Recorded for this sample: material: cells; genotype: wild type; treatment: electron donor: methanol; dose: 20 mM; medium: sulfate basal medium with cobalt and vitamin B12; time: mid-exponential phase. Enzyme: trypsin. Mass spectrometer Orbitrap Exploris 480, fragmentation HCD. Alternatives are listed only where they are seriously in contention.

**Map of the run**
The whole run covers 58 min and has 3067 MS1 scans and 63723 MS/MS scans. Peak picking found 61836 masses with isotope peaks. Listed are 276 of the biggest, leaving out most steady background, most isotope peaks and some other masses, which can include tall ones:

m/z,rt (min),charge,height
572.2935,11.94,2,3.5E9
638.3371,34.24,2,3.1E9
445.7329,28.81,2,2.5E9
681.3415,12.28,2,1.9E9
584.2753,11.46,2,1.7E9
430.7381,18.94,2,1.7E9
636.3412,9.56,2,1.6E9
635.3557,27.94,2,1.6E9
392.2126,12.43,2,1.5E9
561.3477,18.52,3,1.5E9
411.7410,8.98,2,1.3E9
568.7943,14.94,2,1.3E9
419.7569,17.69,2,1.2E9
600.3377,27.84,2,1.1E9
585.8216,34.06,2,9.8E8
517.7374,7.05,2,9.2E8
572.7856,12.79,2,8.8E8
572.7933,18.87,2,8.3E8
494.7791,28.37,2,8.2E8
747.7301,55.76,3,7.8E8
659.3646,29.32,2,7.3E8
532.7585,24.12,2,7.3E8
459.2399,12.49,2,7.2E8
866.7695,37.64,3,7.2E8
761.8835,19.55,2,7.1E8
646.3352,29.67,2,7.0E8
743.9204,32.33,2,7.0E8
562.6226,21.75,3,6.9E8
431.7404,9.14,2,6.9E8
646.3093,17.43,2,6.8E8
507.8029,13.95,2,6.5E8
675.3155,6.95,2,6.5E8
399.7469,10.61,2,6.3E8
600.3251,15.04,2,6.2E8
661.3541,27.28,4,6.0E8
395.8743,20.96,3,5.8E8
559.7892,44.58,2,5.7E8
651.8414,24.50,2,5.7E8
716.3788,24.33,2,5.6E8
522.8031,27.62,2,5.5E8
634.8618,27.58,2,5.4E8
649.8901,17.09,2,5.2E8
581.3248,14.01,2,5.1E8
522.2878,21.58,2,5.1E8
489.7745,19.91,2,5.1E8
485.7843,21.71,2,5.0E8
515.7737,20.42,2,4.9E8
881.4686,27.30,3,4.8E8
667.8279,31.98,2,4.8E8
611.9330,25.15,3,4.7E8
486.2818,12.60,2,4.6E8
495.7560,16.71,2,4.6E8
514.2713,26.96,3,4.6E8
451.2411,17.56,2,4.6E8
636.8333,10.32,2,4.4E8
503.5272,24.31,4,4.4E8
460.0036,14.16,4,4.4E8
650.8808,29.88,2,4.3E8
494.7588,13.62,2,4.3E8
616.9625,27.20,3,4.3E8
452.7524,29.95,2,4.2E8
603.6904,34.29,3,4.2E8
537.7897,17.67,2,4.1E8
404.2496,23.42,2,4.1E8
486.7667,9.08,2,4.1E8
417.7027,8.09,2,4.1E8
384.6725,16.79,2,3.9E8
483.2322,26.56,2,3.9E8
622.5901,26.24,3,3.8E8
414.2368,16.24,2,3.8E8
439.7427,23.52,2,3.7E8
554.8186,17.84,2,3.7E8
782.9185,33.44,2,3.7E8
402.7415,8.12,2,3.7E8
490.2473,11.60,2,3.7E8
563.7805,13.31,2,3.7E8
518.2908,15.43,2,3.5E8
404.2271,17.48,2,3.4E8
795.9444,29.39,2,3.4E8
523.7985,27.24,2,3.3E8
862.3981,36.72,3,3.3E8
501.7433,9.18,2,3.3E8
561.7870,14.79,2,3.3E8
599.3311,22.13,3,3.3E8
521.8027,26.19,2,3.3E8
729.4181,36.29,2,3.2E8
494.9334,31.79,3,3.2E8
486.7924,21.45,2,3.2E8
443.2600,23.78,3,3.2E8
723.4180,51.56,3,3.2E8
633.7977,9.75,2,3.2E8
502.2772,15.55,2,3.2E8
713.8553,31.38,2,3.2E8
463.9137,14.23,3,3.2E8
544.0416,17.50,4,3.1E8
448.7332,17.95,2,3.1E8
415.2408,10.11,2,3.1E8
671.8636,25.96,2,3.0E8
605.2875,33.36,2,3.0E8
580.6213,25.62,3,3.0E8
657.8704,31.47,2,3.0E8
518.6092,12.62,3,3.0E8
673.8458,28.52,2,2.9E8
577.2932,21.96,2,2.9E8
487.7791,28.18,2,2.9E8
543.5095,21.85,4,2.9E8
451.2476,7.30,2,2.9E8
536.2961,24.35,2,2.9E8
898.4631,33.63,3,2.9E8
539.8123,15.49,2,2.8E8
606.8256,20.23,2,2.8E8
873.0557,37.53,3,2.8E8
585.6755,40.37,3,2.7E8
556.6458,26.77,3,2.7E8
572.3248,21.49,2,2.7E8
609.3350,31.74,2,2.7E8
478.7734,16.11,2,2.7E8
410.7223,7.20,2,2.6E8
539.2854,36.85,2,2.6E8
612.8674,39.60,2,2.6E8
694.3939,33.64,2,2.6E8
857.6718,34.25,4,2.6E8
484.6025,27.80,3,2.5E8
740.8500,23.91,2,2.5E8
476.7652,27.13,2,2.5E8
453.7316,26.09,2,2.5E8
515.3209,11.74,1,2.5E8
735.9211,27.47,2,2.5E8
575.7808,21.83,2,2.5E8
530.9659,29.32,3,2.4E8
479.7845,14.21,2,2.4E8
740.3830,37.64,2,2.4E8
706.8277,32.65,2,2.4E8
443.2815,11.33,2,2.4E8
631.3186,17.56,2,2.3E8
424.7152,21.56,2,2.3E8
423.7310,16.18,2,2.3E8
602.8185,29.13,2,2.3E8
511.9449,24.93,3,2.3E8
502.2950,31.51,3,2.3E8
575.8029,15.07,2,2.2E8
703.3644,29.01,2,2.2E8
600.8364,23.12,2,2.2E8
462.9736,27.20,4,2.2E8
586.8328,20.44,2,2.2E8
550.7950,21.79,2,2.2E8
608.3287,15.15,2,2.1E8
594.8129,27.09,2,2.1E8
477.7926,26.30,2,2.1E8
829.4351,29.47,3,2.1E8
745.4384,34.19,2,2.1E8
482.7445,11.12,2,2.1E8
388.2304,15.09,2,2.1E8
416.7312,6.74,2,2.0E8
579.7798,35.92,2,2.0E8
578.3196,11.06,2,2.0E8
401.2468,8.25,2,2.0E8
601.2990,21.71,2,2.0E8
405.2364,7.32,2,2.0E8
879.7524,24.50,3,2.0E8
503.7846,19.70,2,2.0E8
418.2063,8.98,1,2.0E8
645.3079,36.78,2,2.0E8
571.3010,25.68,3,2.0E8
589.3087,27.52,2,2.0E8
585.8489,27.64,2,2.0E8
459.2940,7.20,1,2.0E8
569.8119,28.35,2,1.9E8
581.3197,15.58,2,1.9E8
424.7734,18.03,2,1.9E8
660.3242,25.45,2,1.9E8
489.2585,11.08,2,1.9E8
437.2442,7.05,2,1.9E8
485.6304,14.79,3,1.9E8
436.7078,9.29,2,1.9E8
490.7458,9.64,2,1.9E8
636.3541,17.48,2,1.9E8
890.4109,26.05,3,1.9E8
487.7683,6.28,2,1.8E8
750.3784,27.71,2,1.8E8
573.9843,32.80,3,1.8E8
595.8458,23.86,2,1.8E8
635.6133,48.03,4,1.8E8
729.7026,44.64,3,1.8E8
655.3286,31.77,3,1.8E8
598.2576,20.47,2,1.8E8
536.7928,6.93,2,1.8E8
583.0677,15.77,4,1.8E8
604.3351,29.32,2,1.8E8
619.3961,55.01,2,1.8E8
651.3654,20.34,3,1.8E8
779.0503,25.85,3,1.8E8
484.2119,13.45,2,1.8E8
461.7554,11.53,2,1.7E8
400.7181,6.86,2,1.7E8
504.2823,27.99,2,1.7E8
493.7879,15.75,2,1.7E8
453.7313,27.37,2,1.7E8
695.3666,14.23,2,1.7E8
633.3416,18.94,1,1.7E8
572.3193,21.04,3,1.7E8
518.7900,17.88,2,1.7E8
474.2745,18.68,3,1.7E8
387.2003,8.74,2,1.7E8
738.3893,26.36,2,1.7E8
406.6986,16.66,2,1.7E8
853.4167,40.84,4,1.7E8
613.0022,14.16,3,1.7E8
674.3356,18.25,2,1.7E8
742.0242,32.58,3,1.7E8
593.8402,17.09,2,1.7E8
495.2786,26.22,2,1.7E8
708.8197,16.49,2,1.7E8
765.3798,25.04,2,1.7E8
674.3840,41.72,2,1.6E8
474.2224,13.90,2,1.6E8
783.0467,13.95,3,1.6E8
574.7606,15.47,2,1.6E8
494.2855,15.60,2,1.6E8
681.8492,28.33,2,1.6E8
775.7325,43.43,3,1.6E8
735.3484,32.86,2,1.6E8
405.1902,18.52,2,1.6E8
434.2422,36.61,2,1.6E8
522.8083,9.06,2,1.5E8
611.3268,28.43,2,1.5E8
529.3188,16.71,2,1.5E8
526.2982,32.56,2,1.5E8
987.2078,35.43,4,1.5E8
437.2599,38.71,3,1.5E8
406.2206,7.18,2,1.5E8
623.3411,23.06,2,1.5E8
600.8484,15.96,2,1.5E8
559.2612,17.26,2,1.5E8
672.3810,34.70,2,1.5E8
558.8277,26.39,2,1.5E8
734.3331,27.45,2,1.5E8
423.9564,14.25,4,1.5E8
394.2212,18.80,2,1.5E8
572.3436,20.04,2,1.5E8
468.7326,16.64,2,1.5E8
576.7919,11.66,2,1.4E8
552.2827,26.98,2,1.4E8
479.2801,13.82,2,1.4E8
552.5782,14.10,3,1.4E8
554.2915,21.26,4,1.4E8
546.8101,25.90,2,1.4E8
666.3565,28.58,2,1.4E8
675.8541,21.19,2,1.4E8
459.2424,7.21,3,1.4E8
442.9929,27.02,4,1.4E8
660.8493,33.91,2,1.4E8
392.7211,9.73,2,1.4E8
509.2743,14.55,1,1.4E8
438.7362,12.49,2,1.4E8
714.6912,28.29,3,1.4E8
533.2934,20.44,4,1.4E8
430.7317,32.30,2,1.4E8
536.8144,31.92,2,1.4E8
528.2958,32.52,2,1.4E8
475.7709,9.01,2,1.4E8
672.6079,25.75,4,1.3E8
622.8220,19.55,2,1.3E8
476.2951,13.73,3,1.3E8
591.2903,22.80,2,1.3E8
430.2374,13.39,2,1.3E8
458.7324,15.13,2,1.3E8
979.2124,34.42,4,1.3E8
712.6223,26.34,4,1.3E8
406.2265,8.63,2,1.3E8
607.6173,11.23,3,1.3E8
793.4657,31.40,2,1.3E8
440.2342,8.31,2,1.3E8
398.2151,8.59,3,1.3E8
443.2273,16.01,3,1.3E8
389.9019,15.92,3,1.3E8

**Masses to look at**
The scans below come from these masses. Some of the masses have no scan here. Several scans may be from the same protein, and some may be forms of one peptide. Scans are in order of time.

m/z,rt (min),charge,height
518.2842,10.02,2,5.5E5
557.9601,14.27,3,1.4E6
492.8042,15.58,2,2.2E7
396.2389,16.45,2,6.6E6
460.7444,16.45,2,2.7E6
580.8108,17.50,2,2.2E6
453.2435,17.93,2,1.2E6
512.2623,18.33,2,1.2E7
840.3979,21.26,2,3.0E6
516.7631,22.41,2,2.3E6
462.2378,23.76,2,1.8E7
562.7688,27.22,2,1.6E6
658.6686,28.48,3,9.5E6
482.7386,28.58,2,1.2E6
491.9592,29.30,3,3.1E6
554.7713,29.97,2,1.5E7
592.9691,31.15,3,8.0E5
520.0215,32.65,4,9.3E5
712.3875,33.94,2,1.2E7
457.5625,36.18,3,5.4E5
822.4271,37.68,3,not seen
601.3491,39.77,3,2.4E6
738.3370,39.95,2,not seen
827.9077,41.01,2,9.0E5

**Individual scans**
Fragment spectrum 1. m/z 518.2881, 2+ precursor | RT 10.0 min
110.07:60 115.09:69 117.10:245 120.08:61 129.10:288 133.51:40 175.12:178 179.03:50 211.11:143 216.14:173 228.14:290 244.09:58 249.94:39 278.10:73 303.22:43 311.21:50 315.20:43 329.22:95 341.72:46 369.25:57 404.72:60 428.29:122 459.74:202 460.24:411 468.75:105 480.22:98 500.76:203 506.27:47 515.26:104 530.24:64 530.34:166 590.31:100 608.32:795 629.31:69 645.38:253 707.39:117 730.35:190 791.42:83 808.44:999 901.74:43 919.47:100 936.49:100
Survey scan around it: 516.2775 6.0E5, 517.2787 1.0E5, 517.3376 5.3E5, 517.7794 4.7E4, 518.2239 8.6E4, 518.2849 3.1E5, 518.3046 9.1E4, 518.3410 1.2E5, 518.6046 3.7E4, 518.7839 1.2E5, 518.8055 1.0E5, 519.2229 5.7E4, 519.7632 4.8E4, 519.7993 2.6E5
Likeliest peptide: VQYDQVKR
Est. probability: 0.99
Protein: Initiator Rep protein WH1 domain-containing protein (C3Y92_20650, A0A4P6I6C8, Solidesulfovibrio carbinolicus)
Annotated peaks:
y6+	808.44
y7-NH3++	460.24
b2+	228.14
y5+	645.38
y7-H2O++	459.74
y1+	175.12
y4+	530.34
b2-NH3+	211.11
y7++	468.75
y7+	936.49
y7-NH3+	919.47
y6-NH3+	791.42
y6++	404.72
DQ internal	244.09
y2+	303.22

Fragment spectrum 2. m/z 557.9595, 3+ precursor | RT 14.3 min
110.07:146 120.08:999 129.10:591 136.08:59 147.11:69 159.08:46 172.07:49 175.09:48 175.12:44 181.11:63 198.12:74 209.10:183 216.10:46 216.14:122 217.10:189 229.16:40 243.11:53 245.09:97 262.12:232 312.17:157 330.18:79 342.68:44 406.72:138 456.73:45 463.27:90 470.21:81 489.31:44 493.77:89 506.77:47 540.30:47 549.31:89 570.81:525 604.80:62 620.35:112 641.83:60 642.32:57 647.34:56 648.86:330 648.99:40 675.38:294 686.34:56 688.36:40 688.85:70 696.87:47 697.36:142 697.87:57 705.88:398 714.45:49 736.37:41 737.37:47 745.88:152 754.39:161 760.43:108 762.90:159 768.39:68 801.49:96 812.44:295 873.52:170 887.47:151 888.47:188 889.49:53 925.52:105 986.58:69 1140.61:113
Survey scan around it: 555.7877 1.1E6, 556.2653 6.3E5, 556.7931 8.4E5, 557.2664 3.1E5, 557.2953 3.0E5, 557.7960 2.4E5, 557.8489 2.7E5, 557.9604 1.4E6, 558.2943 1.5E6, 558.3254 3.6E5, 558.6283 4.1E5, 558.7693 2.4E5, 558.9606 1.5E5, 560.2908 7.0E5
Likeliest peptide: FNNGVSQLHGEVSRK
Est. probability: 0.99
Protein: Alpha-glucan phosphorylase (C3Y92_19675, A0A4P6HPV6, Solidesulfovibrio carbinolicus)
Annotated peaks:
imm F	120.08
y1-H2O+	129.10
y10++	570.81
y13++	705.88
y12++	648.86
y7+	812.44
y6+	675.38
b2+	262.12
y14-NH3++	754.39
y14++	762.90
imm H	110.07
y13-NH3++	697.36
y7++	406.72
y10+	1140.61
y11++	620.35
y8+	925.52
b2-NH3+	245.09
y8++	463.27
y1+	147.11
NG internal	172.07
y13-H2O++	696.87
SQ internal	216.10
y4+	489.31

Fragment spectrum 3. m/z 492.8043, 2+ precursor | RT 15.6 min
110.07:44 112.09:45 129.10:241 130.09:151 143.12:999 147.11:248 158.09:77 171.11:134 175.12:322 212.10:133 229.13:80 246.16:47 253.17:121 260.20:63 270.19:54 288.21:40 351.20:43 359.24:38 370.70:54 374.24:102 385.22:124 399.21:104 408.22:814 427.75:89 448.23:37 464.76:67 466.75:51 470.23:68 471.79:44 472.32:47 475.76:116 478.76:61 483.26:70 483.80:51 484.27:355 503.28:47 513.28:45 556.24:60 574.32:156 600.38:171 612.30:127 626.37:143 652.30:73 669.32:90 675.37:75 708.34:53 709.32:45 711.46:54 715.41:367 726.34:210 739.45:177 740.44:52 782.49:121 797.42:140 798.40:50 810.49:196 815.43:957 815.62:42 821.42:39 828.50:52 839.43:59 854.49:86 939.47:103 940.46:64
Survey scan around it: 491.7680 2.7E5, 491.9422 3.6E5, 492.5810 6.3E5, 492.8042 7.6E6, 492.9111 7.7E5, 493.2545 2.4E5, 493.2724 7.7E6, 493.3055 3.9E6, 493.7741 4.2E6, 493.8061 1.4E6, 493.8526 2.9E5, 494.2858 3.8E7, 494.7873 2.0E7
Likeliest peptide: LRDQLLAR
Est. probability: 0.99
Protein: Alpha-glucan phosphorylase (C3Y92_19675, A0A4P6HPV6, Solidesulfovibrio carbinolicus)
Annotated peaks:
y6+	715.41
y1+	175.12
b7+	810.49
b6+	739.45
y5+	600.38
b5+	626.37
b3+	385.22
b2-NH3+	253.17
a7+	782.49
y7-NH3++	427.75
y7-NH3+	854.49
y2-NH3+	229.13
y1-NH3+	158.09
b2+	270.19
a6+	711.46
p-H2O++	483.80
y4+	472.32
y2+	246.16
imm R-NH3	112.09
b4+	513.28
y3+	359.24

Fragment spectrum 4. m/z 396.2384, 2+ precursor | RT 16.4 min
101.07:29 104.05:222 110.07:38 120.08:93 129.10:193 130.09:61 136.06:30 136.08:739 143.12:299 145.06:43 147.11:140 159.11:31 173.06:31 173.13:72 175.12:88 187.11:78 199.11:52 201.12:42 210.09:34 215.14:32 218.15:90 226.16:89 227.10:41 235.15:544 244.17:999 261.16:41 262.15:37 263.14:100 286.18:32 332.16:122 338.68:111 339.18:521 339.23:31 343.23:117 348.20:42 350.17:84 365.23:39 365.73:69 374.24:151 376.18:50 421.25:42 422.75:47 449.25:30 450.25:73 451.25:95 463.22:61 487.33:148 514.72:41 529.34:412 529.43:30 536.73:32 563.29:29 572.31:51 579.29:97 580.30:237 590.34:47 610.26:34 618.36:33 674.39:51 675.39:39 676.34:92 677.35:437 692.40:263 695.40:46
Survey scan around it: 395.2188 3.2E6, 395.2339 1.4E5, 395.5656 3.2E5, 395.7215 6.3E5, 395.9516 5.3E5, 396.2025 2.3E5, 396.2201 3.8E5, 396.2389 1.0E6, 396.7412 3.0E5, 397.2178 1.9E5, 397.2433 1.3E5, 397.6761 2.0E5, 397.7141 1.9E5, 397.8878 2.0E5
Likeliest peptide: VYSVVPK
Est. probability: 0.99
Protein: Alpha-glucan phosphorylase (C3Y92_19675, A0A4P6HPV6, Solidesulfovibrio carbinolicus)
Annotated peaks:
y2+	244.17
imm Y	136.08
a2+	235.15
y5+	529.34
y6+	692.40
y1-H2O+	129.10
y1+	147.11
b3-H2O+	332.16
y3+	343.23
b2+	263.14
y2-H2O+	226.16
b3+	350.17
SV internal	187.11
y1-NH3+	130.09
y6-H2O+	674.39
a4+	421.25
SVV internal	286.18
SV-CO internal	159.11
b4+	449.25

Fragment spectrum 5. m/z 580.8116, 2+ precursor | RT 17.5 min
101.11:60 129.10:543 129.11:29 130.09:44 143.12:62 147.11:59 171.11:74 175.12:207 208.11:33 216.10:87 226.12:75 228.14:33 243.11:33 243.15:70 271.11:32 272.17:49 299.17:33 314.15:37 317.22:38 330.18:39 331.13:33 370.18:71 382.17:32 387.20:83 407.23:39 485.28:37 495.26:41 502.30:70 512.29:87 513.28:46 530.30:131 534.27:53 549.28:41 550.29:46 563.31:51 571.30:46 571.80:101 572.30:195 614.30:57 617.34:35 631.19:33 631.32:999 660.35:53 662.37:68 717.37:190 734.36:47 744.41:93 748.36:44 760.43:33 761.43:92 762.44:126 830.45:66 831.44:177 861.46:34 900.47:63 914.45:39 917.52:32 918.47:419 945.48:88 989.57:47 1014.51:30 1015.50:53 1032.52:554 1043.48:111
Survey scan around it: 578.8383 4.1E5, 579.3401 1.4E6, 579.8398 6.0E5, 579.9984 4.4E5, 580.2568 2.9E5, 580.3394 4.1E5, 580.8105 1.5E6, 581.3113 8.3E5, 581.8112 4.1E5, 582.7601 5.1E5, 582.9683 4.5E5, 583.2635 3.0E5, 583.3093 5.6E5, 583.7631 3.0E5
Likeliest peptide: KNSSIPFPDR
Est. probability: 0.99
Protein: Alpha-glucan phosphorylase (C3Y92_19675, A0A4P6HPV6, Solidesulfovibrio carbinolicus)
Annotated peaks:
y5+	631.32
y9+	1032.52
y8+	918.47
y1+	175.12
p-NH3++	572.30
y7+	831.44
b5+	530.30
p-H2O++	571.80
y6+	744.41
b5-H2O+	512.29
y3+	387.20
b2-NH3+	226.12
y3-NH3+	370.18
b2+	243.15
a5+	502.30
y8-H2O+	900.47
a1+	101.11
y5-NH3+	614.30
y4+	534.27
b3+	330.18
y9-H2O+	1014.51
imm R	129.11

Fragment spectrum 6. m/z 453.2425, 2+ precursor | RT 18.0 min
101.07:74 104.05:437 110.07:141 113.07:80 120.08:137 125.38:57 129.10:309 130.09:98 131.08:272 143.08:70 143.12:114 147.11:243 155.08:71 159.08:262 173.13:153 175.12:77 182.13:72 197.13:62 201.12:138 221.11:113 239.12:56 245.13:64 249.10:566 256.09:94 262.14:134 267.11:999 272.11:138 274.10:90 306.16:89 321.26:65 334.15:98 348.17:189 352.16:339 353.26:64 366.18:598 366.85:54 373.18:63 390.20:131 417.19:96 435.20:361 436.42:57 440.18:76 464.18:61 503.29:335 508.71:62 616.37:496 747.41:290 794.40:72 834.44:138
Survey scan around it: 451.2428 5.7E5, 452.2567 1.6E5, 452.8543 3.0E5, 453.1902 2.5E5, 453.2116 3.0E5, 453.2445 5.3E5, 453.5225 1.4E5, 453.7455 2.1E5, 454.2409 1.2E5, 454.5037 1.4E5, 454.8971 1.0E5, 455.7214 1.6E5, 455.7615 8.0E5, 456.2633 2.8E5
Likeliest peptide: ASMLLQDK
Est. probability: 0.99
Protein: Alpha-glucan phosphorylase (C3Y92_19675, A0A4P6HPV6, Solidesulfovibrio carbinolicus)
Annotated peaks:
y5+	616.37
imm M	104.05
y4+	503.29
y1-H2O+	129.10
y6+	747.41
a2+	131.08
b2+	159.08
y1+	147.11
y7+	834.44
b3-H2O+	272.11
y2+	262.14
y3+	390.20
y1-NH3+	130.09
imm Q	101.07
y3-NH3+	373.18

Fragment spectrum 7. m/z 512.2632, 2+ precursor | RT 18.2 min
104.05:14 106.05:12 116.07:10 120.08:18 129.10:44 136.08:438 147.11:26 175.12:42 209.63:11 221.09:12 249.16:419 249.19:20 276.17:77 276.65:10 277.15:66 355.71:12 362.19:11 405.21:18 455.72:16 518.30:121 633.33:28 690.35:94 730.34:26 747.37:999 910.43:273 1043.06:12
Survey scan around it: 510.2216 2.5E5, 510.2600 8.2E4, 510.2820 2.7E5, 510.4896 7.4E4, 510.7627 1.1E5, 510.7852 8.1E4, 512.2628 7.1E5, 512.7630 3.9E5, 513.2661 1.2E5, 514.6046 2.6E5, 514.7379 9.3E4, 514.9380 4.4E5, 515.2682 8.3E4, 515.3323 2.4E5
Likeliest peptide: LYGGDLETR
Est. probability: 0.99
Protein: Alpha-glucan phosphorylase (C3Y92_19675, A0A4P6HPV6, Solidesulfovibrio carbinolicus)
Annotated peaks:
y7+	747.37
imm Y	136.08
a2+	249.16
y8+	910.43
y4+	518.30
y6+	690.35
y2+	276.17
b2+	277.15
y1+	175.12
y5+	633.33
b7-H2O+	730.34
y3+	405.21
y8++	455.72
YG internal	221.09

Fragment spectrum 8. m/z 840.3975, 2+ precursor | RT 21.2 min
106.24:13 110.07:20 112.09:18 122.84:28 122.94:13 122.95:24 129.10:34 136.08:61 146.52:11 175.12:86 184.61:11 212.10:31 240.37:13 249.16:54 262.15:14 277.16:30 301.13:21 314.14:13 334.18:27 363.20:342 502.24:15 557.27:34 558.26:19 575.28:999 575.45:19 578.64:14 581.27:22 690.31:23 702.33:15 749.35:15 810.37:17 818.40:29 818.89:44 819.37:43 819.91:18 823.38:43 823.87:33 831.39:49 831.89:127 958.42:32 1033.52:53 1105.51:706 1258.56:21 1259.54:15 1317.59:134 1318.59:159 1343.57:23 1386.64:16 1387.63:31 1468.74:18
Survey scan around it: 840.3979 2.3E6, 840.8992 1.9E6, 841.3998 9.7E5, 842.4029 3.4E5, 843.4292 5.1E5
Likeliest peptide: YLGANWREDPDTSR
Est. probability: 0.99
Protein: Alpha-glucan phosphorylase (C3Y92_19675, A0A4P6HPV6, Solidesulfovibrio carbinolicus)
Annotated peaks:
y5+	575.28
b9+	1105.51
y3+	363.20
b11+ 13C	1318.59
b11+	1317.59
p-NH3++	831.89
y1+	175.12
imm Y	136.08
a2+	249.16
p-H2O++	831.39
y5-H2O+	557.27
y8-NH3+	958.42
b2+	277.16
b3+	334.18
y6+	690.31
y9++	581.27
y10-NH3+	1258.56
NW internal	301.13
y5-NH3+	558.26
imm R-NH3	112.09
y12++	702.33
b5-NH3+	502.24
y2+	262.15
PDT internal	314.14

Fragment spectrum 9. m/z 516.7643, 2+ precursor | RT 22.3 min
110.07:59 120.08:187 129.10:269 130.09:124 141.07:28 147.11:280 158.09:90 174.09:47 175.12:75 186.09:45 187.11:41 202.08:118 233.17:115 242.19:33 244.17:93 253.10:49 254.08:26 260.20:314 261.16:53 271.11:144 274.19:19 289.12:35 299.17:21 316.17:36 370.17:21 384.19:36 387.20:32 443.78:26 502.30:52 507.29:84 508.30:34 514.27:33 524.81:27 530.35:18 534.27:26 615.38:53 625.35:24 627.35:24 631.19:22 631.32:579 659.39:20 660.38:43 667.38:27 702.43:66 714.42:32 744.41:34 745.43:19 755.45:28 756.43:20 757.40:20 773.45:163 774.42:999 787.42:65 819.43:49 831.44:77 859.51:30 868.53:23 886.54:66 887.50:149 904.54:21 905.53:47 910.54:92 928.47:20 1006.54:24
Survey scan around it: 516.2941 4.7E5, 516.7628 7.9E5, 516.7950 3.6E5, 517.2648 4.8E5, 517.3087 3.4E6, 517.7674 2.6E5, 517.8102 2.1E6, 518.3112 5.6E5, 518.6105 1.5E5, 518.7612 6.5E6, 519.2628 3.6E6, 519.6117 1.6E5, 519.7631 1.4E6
Relative to scan 5, this peptide measures about 128.09 Da lighter. Shared peaks include scan 5's y1+, y3+, y4+, y5+, y6+ and y7+. Shifted by that mass: scan 5's b3+ to 202.08 (b2+ here).
Likeliest peptide: NSSIPFPDR
Est. probability: 0.99
Protein: Alpha-glucan phosphorylase (C3Y92_19675, A0A4P6HPV6, Solidesulfovibrio carbinolicus)
Annotated peaks:
y5+	631.32
imm F	120.08
b3-H2O+	271.11
b2+	202.08
y1-NH3+	158.09
y7+	831.44
y1+	175.12
a2+	174.09
y5++	316.17
b4-H2O+	384.19
b3+	289.12
y6+	744.41
y3+	387.20
y4+	534.27
y3-NH3+	370.17
Likely co-fragmented peptide: FLIREDLK, charge 2, m/z 517.31; its peaks: y1+ 147.11, y2+ 260.20, b2+ 261.16, b4+ 530.35, b5+ 659.39, y6+ 773.45, b6+ 774.42, y7+ 886.54, b7+ 887.50

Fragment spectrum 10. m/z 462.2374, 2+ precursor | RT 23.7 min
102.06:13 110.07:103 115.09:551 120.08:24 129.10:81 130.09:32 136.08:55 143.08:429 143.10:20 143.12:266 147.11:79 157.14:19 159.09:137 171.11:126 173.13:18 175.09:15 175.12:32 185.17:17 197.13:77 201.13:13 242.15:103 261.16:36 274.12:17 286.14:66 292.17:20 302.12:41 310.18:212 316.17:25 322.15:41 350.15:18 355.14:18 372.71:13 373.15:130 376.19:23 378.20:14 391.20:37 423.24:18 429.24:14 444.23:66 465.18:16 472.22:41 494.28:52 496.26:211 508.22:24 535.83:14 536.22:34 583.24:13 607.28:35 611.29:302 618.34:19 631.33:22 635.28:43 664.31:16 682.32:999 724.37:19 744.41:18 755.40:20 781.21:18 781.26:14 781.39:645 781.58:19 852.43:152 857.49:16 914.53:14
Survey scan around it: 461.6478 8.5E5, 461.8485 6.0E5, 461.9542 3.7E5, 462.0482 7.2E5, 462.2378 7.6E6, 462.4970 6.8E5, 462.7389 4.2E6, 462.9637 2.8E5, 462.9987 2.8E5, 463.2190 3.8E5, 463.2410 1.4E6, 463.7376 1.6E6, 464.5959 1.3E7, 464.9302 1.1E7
Likeliest peptide: AAVADWYK
Est. probability: 0.99
Protein: Aminotransferase (C3Y92_10570, A0A4V0YQV7, Solidesulfovibrio carbinolicus)
Annotated peaks:
y5+	682.32
y6+	781.39
a2+	115.09
b2+	143.08
y4+	611.29
AV-CO internal	143.12
y2+	310.18
y3+	496.26
y7+	852.43
imm W	159.09
ADW internal	373.15
AV internal	171.11
b3+	242.15
y1-H2O+	129.10
y1+	147.11
VAD internal	286.14
imm Y	136.08
WY-CO internal	322.15
VADW internal	472.22
DW internal	302.12
y6++	391.20
ADWY internal	536.22
y1-NH3+	130.09
y2-H2O+	292.17
WY internal	350.15
DW-CO internal	274.12
y5-H2O+	664.31
DWY internal	465.18

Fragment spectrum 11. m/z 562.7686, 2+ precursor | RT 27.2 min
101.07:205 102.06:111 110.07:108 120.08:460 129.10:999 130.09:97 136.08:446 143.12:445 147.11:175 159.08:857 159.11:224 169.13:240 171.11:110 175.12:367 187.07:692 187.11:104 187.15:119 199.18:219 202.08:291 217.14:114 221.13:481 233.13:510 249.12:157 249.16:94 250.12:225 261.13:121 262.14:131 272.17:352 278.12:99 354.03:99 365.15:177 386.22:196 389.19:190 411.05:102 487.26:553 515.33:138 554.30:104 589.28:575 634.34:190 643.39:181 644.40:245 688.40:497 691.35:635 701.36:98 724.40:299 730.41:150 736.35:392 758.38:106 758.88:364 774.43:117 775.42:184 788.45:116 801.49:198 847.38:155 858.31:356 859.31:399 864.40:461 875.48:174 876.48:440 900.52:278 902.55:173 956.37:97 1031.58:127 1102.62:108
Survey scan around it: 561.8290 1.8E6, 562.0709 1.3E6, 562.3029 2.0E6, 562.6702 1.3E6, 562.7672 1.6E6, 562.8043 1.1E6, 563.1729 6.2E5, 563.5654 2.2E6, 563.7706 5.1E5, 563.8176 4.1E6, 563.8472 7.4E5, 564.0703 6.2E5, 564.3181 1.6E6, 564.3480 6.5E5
Likeliest peptide: M[Oxidation]IQFPMADR
Est. probability: 0.98
Protein: Aminotransferase (C3Y92_10570, A0A4V0YQV7, Solidesulfovibrio carbinolicus)
Annotated peaks:
y5+	589.28
a2+	233.13
y7+	864.40
imm F	120.08
y6+	736.35
y1+	175.12
imm Q	101.07
b3+	389.19
y7-NH3+	847.38
b2+	261.13

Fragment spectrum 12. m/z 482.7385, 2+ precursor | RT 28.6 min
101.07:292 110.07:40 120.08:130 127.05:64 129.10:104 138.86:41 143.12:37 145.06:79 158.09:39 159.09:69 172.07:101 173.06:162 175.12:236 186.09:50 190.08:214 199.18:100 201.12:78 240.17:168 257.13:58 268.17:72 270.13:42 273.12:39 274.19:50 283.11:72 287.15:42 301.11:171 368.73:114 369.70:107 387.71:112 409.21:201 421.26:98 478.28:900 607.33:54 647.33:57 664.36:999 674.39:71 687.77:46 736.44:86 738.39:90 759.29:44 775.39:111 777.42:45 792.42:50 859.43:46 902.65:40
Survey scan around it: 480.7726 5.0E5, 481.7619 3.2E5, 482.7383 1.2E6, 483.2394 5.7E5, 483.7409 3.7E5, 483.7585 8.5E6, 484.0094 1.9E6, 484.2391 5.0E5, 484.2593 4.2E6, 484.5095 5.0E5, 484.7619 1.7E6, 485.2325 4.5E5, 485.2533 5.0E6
Likeliest peptide: DGQWGFVR
Est. probability: 0.99
Protein: DUF547 domain-containing protein (C3Y92_11130, A0A4P6HKI6, Solidesulfovibrio carbinolicus)
Annotated peaks:
y5+	664.36
y4+	478.28
imm Q	101.07
y1+	175.12
b3+	301.11
b2+	173.06
imm F	120.08
y6-NH3+	775.39
y3+	421.26
a2+	145.06
b3-H2O+	283.11
imm W	159.09
y5-NH3+	647.33
y6+	792.42
y2+	274.19
GQ internal	186.09
a3+	273.12
y1-NH3+	158.09

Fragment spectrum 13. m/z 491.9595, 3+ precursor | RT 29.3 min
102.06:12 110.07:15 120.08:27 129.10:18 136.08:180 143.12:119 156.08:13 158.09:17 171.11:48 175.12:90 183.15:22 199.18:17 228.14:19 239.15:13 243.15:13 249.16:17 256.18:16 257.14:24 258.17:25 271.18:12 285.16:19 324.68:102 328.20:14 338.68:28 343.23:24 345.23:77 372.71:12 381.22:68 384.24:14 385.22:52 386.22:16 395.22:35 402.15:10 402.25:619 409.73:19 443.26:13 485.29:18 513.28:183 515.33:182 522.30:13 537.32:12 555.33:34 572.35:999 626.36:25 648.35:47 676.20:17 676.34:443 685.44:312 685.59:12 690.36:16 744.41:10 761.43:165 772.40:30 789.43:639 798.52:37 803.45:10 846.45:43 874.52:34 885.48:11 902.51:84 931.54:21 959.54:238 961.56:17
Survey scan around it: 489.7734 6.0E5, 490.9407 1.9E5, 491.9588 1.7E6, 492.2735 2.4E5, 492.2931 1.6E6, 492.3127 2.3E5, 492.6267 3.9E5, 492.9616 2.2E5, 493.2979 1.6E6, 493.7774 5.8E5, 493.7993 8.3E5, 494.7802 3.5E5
Likeliest peptide: VRQEYLLGIGGIR
Est. probability: 0.99
Protein: Alpha-glucan phosphorylase (C3Y92_19675, A0A4P6HPV6, Solidesulfovibrio carbinolicus)
Annotated peaks:
y6+	572.35
b6+	789.43
y4+	402.25
b5+	676.34
y7+	685.44
b8+	959.54
b4+	513.28
y5+	515.33
imm Y	136.08
a6+	761.43
LG-CO internal	143.12
y1+	175.12
b7+	902.51
y3+	345.23
y4-NH3+	385.22
LG internal	171.11
a5+	648.35
y8+	798.52
b6++	395.22
y6-NH3+	555.33
a7+	874.52
b6-NH3+	772.40
b5++	338.68
y5++	258.17
b4++	257.14
y7++	343.23
a8+	931.54
GIG internal	228.14
GIGG internal	285.16
a4+	485.29
y1-NH3+	158.09
b2+	256.18
b3+	384.24
y3-NH3+	328.20
b2-NH3+	239.15
imm E	102.06
y2-NH3+	271.18

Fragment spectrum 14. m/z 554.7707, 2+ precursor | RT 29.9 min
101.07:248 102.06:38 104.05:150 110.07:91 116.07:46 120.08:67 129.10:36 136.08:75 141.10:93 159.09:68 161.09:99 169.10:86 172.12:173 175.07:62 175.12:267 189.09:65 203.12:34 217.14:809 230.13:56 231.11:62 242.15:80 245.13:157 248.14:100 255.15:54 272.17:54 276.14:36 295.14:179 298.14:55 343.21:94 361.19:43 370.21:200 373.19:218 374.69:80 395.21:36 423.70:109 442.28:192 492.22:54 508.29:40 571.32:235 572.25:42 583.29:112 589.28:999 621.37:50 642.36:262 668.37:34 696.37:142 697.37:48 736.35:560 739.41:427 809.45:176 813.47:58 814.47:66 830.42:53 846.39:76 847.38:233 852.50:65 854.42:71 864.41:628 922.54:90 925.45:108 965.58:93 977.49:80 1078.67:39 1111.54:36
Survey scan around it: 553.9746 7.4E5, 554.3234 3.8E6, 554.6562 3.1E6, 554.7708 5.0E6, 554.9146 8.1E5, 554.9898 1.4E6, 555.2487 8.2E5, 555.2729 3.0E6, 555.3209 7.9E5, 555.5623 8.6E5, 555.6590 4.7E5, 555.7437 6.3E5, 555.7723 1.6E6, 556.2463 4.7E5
Against scan 11, the neutral mass is about 16.00 Da lighter. Recurring here: scan 11's y1+, y5+, y6+ and y7+. Shifted by that mass: scan 11's b2+ to 245.13, b3+ to 373.19.
Likeliest peptide: MIQFPMADR
Est. probability: 0.99
Protein: Aminotransferase (C3Y92_10570, A0A4V0YQV7, Solidesulfovibrio carbinolicus)
Annotated peaks:
y5+	589.28
a2+	217.14
y7+	864.41
y6+	736.35
y1+	175.12
imm Q	101.07
y7-NH3+	847.38
b3+	373.19
y5++	295.14
b2+	245.13
imm M	104.05
y7-H2O++	423.70
QF-CO internal	248.14
IQ internal	242.15
y8+	977.49
y7-H2O+	846.39
imm F	120.08
y4+	492.22
y3+	361.19
y5-NH3+	572.25
QF internal	276.14
Likely co-fragmented peptide: TSSGIHILLPAEVAPR, charge 3, m/z 554.32; its peaks: b2+ 189.09, y2+ 272.17, y3+ 343.21, y4+ 442.28, y5+ 571.32, b6+ 583.29, y6+ 642.36, b7+ 696.37, y7+ 739.41, b8+ 809.45, y8+ 852.50, b9+ 922.54, y9+ 965.58, y10+ 1078.67

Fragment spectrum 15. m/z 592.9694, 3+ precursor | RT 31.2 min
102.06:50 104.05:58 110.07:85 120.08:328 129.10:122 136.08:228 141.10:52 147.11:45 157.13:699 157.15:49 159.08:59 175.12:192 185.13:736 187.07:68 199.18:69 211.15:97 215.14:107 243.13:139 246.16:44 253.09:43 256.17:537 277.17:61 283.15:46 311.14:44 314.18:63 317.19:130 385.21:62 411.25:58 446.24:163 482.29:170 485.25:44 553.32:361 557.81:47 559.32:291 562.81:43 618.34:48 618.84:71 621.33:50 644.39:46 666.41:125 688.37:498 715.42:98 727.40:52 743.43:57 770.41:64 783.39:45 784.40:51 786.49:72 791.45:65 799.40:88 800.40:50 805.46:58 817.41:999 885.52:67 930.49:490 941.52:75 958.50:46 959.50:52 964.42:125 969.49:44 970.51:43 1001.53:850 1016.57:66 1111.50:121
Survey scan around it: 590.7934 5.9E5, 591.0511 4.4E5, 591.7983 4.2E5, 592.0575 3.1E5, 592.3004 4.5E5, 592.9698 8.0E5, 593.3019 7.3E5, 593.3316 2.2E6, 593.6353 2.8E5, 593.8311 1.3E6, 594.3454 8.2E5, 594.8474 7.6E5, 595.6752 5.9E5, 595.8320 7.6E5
Likeliest peptide: SGYLDHYGAFLAAHVR
Est. probability: 0.99
Protein: DUF547 domain-containing protein (C3Y92_11130, A0A4P6HKI6, Solidesulfovibrio carbinolicus)
Annotated peaks:
y5+	553.32
imm F	120.08
imm Y	136.08
y1+	175.12
y4+	482.29
b9+	964.42
y6+	666.41
b10+	1111.50
imm H	110.07
y9+	941.52
y5++	277.17
y3+	411.25
y11++	621.33

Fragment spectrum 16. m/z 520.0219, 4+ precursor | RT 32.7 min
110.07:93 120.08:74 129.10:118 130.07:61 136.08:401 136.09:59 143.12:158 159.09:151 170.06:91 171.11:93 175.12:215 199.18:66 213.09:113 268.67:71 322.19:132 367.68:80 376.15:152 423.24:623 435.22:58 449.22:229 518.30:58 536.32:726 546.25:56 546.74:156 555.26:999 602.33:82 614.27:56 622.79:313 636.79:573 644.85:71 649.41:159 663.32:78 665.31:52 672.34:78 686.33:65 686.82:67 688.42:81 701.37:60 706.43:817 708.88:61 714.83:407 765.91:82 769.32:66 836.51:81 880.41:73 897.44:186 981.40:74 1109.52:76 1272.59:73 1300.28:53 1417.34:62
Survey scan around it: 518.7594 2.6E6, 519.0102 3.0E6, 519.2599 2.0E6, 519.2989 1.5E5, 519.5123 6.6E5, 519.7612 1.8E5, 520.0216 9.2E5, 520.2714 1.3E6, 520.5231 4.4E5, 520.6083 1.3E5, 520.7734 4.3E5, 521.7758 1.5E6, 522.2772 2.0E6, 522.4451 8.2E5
Likeliest peptide: KPENHQYPDYVGLLTFR
Est. probability: 0.99
Protein: Aminotransferase (C3Y92_10570, A0A4V0YQV7, Solidesulfovibrio carbinolicus)
Annotated peaks:
b9++	555.26
y6+	706.43
y4+	536.32
y3+	423.24
b10++	636.79
b12++	714.83
imm Y	136.08
b7++	449.22
y1+	175.12
b7+	897.44
y5+	649.41
GL-CO internal	143.12
b9-NH3++	546.74
YPD internal	376.15
y2+	322.19
PD internal	213.09
GL internal	171.11
imm H	110.07
y6-H2O+	688.42
b6++	367.68
b9+	1109.52
imm F	120.08
b7-NH3+	880.41
b10+	1272.59
y4++	268.67
b11++	686.33
b9-H2O++	546.25

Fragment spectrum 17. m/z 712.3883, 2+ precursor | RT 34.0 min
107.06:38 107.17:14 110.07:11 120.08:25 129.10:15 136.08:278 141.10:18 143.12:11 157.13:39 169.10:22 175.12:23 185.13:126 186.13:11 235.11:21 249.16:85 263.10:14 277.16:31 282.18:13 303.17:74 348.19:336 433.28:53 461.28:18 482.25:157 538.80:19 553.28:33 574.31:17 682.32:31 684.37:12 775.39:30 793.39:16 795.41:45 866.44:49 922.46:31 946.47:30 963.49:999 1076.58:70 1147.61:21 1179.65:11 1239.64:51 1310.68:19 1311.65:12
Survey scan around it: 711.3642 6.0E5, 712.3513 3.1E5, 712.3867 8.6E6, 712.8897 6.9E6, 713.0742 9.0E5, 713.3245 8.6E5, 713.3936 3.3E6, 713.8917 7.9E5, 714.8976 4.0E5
Likeliest peptide: IAYIPALENYTR
Est. probability: 0.99
Protein: Alpha-glucan phosphorylase (C3Y92_19675, A0A4P6HPV6, Solidesulfovibrio carbinolicus)
Annotated peaks:
y8+	963.49
b3+	348.19
imm Y	136.08
y8++	482.25
b2+	185.13
YI-CO internal	249.16
y9+	1076.58
a4+	433.28
y10+	1239.64
y7+	866.44
y6+	795.41
a2+	157.13
y4+	553.28
y5+	682.32
YI internal	277.16
y8-NH3+	946.47
y1+	175.12
PA internal	169.10
AY internal	235.11
y9++	538.80
y11+	1310.68
PA-CO internal	141.10
b4+	461.28
IPA internal	282.18

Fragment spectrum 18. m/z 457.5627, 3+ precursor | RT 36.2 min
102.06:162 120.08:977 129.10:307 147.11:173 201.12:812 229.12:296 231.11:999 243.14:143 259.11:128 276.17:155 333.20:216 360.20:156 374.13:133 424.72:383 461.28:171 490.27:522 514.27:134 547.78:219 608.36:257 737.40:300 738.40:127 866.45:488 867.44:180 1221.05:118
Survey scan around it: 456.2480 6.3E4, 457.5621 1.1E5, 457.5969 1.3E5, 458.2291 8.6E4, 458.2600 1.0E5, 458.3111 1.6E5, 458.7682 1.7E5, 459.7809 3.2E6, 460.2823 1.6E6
Likeliest peptide: EFDLEEFKWK
Est. probability: 0.99
Protein: Initiator Rep protein WH1 domain-containing protein (C3Y92_20650, A0A4P6I6C8, Solidesulfovibrio carbinolicus)
Annotated peaks:
imm F	120.08
DL-CO internal	201.12
y7++	490.27
y6+	866.45
y6-H2O++	424.72
y1-H2O+	129.10
y5+	737.40
DL internal	229.12
y4+	608.36
y8++	547.78
y2+	333.20
y1+	147.11
y3+	461.28
a1+	102.06
y5-H2O++	360.20
FK internal	276.17
LE internal	243.14
b3-H2O+	374.13
b2-H2O+	259.11

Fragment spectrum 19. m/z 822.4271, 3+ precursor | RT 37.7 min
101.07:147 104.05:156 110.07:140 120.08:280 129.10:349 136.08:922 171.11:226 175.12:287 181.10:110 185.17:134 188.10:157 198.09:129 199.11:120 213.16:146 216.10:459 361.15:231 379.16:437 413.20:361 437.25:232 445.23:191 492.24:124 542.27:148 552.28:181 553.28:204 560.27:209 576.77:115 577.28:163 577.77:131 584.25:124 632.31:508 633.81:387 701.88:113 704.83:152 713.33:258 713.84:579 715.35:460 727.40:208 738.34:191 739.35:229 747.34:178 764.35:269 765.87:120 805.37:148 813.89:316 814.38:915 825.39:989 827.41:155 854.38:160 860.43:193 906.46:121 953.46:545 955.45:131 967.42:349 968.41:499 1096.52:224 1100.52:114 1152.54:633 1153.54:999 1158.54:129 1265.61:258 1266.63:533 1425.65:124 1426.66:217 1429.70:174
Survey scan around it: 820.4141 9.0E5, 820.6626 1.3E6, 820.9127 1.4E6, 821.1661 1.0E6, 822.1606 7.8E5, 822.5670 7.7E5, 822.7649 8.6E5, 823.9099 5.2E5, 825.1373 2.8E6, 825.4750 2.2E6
Likeliest peptide: VLQETGVVLTPGNGFGAPGEGYFR
Est. probability: 0.90
Protein: Aminotransferase (C3Y92_10570, A0A4V0YQV7, Solidesulfovibrio carbinolicus)
Annotated peaks:
y7+	825.39
imm Y	136.08
y9+	953.46
y7++	413.20
y1+	175.12
imm F	120.08
y14++	713.33
b7+	727.40
y14-NH3++	704.83
y4+	542.27
imm Q	101.07
b2+	213.16
a2+	185.17
y14+	1425.65
y10+	1100.52

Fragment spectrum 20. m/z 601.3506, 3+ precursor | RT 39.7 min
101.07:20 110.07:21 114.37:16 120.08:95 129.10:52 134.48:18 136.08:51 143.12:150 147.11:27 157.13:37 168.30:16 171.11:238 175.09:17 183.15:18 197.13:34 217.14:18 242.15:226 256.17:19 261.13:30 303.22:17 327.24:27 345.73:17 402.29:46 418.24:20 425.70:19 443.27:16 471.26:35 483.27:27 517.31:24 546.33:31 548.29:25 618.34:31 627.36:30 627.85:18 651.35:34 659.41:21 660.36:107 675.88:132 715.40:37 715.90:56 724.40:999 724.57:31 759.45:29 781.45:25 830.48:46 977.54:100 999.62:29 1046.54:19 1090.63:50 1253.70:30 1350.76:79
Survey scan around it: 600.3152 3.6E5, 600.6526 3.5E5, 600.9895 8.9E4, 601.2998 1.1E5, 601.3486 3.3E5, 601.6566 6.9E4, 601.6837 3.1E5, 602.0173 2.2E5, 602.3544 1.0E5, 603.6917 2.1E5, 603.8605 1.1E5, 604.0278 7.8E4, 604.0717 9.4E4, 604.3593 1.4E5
Likeliest peptide: VAALPPYLFAEIDRVK
Est. probability: 0.99
Protein: Aminotransferase (C3Y92_10570, A0A4V0YQV7, Solidesulfovibrio carbinolicus)
Annotated peaks:
y12++	724.40
b2+	171.11
b3+	242.15
a2+	143.12
y11++	675.88
y8+	977.54
imm F	120.08
y11+	1350.76
y12-NH3++	715.90
y1-H2O+	129.10
imm Y	136.08
y9+	1090.63
y3+	402.29
y7+	830.48
y12-H2O++	715.40
LPPY internal	471.26
y10-H2O++	618.34
PY internal	261.13
y10+	1253.70
y10++	627.36
y6+	759.45
y1+	147.11
y4+	517.31
AAL internal	256.17

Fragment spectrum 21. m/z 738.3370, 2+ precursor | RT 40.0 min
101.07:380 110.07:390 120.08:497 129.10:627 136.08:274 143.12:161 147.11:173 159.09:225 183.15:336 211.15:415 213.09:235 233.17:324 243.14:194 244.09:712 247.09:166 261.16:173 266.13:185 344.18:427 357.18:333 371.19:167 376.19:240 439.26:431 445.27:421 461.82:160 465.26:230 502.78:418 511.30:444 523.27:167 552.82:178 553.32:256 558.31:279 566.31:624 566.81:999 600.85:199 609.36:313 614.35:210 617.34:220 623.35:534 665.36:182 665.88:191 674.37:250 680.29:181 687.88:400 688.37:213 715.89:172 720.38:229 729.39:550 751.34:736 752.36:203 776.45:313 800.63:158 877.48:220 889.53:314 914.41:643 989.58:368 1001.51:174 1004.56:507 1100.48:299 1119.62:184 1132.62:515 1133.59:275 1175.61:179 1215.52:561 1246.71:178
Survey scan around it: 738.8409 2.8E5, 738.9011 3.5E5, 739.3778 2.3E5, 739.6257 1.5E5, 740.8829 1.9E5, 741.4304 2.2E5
Likeliest peptide: IFDWYAEDFGGR
Est. probability: 0.90
Protein: DUF547 domain-containing protein (C3Y92_11130, A0A4P6HKI6, Solidesulfovibrio carbinolicus)
Annotated peaks:
y7+	751.34
y8+	914.41
y10+	1215.52
imm F	120.08
a2+	233.17
y9+	1100.48
imm Y	136.08
b3+	376.19
imm W	159.09
b2+	261.16

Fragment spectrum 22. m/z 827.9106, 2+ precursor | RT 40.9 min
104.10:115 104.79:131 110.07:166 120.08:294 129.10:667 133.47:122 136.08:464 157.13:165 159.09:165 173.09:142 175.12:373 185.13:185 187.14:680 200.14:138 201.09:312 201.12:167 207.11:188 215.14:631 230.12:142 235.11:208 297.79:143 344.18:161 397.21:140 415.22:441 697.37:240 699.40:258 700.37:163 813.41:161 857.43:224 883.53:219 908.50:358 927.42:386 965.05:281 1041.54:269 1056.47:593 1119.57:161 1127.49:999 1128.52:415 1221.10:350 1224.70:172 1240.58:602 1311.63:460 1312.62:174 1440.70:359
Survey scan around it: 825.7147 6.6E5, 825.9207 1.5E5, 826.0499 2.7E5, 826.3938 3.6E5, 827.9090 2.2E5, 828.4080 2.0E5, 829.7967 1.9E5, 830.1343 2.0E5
Likeliest peptide: TLEALAEDDFFVER
Est. probability: 0.99
Protein: Alpha-glucan phosphorylase (C3Y92_19675, A0A4P6HPV6, Solidesulfovibrio carbinolicus)
Annotated peaks:
y9+	1127.49
a2+	187.14
b2+	215.14
y10+	1240.58
y8+	1056.47
y11+	1311.63
b4+	415.22
y7+	927.42
y1+	175.12
EA internal	201.09
imm F	120.08
y5+	697.37
AL internal	185.13
AL-CO internal	157.13
b3+	344.18
EA-CO internal	173.09
b4-H2O+	397.21

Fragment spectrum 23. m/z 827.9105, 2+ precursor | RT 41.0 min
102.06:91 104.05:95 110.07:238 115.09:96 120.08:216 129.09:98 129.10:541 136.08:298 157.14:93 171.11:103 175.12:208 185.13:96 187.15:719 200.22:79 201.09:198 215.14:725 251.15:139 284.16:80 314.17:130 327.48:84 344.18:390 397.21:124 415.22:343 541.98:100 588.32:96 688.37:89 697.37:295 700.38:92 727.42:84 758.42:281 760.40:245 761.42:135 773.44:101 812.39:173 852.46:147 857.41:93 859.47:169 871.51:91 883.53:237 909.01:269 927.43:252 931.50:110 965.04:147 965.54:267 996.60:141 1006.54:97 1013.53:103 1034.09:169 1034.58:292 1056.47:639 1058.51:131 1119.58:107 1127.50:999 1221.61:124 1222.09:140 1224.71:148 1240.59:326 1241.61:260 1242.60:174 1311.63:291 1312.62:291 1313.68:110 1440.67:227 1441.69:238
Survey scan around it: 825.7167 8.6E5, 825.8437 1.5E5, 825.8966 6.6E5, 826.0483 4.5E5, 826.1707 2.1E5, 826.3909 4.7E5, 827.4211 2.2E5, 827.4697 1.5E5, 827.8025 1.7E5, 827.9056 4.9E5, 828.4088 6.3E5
Same precursor as scan 22 and at about the same time. Shared peaks include that scan's b4+, y1+, y5+, y7+, y8+, y9+, y10+ and y11+.
Likeliest peptide: TLEALAEDDFFVER
Est. probability: 0.99
Protein: Alpha-glucan phosphorylase (C3Y92_19675, A0A4P6HPV6, Solidesulfovibrio carbinolicus)
Annotated peaks:
y9+	1127.50
b2+	215.14
a2+	187.15
y8+	1056.47
b3+	344.18
b4+	415.22
y10+	1240.59
y5+	697.37
y11+	1311.63
y7+	927.43
y12+	1440.67
imm F	120.08
y1+	175.12
EA internal	201.09
y6+	812.39
LEA internal	314.17
b4-H2O+	397.21
AL internal	185.13
AL-CO internal	157.14
imm E	102.06

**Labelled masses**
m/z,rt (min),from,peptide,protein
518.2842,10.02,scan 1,VQYDQVKR,Initiator Rep protein WH1 domain-containing protein (A0A4P6I6C8)
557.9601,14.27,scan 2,FNNGVSQLHGEVSRK,Alpha-glucan phosphorylase (A0A4P6HPV6)
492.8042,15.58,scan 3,LRDQLLAR,Alpha-glucan phosphorylase (A0A4P6HPV6)
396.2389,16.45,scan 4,VYSVVPK,Alpha-glucan phosphorylase (A0A4P6HPV6)
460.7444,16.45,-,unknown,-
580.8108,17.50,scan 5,KNSSIPFPDR,Alpha-glucan phosphorylase (A0A4P6HPV6)
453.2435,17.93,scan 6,ASMLLQDK,Alpha-glucan phosphorylase (A0A4P6HPV6)
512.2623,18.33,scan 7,LYGGDLETR,Alpha-glucan phosphorylase (A0A4P6HPV6)
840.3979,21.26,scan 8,YLGANWREDPDTSR,Alpha-glucan phosphorylase (A0A4P6HPV6)
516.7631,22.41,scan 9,NSSIPFPDR,Alpha-glucan phosphorylase (A0A4P6HPV6)
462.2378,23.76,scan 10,AAVADWYK,Aminotransferase (A0A4V0YQV7)
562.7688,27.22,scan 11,M[Oxidation]IQFPMADR,Aminotransferase (A0A4V0YQV7)
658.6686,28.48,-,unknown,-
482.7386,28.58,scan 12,DGQWGFVR,DUF547 domain-containing protein (A0A4P6HKI6)
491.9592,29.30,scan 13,VRQEYLLGIGGIR,Alpha-glucan phosphorylase (A0A4P6HPV6)
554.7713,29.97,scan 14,MIQFPMADR,Aminotransferase (A0A4V0YQV7)
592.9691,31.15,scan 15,SGYLDHYGAFLAAHVR,DUF547 domain-containing protein (A0A4P6HKI6)
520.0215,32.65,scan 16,KPENHQYPDYVGLLTFR,Aminotransferase (A0A4V0YQV7)
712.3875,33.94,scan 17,IAYIPALENYTR,Alpha-glucan phosphorylase (A0A4P6HPV6)
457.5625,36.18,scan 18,EFDLEEFKWK,Initiator Rep protein WH1 domain-containing protein (A0A4P6I6C8)
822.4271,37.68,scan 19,VLQETGVVLTPGNGFGAPGEGYFR,Aminotransferase (A0A4V0YQV7)
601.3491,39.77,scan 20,VAALPPYLFAEIDRVK,Aminotransferase (A0A4V0YQV7)
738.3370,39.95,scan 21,IFDWYAEDFGGR,DUF547 domain-containing protein (A0A4P6HKI6)
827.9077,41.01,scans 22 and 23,TLEALAEDDFFVER,Alpha-glucan phosphorylase (A0A4P6HPV6)

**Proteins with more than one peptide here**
- Scans 1 and 18: 2 peptides of Initiator Rep protein WH1 domain-containing protein (C3Y92_20650, A0A4P6I6C8, Solidesulfovibrio carbinolicus). These scans cover residues 51-60 and 93-100 of its 210 residues.
- Scans 2, 3, 4, 5, 6, 7, 8, 9, 13, 17, 22 and 23: 11 peptides of Alpha-glucan phosphorylase (C3Y92_19675, A0A4P6HPV6, Solidesulfovibrio carbinolicus). These scans cover residues 6-12, 65-78, 93-102, 239-260, 374-388, 428-441, 473-480, 513-520 and 708-719 of its 856 residues.
- Scans 10, 11, 14, 16, 19 and 20: 5 peptides of Aminotransferase (C3Y92_10570, A0A4V0YQV7, Solidesulfovibrio carbinolicus). These scans cover residues 1-25, 61-85 and 345-368 of its 388 residues.
- Scans 12, 15 and 21: 3 peptides of DUF547 domain-containing protein (C3Y92_11130, A0A4P6HKI6, Solidesulfovibrio carbinolicus). These scans cover residues 24-39 and 197-216 of its 314 residues.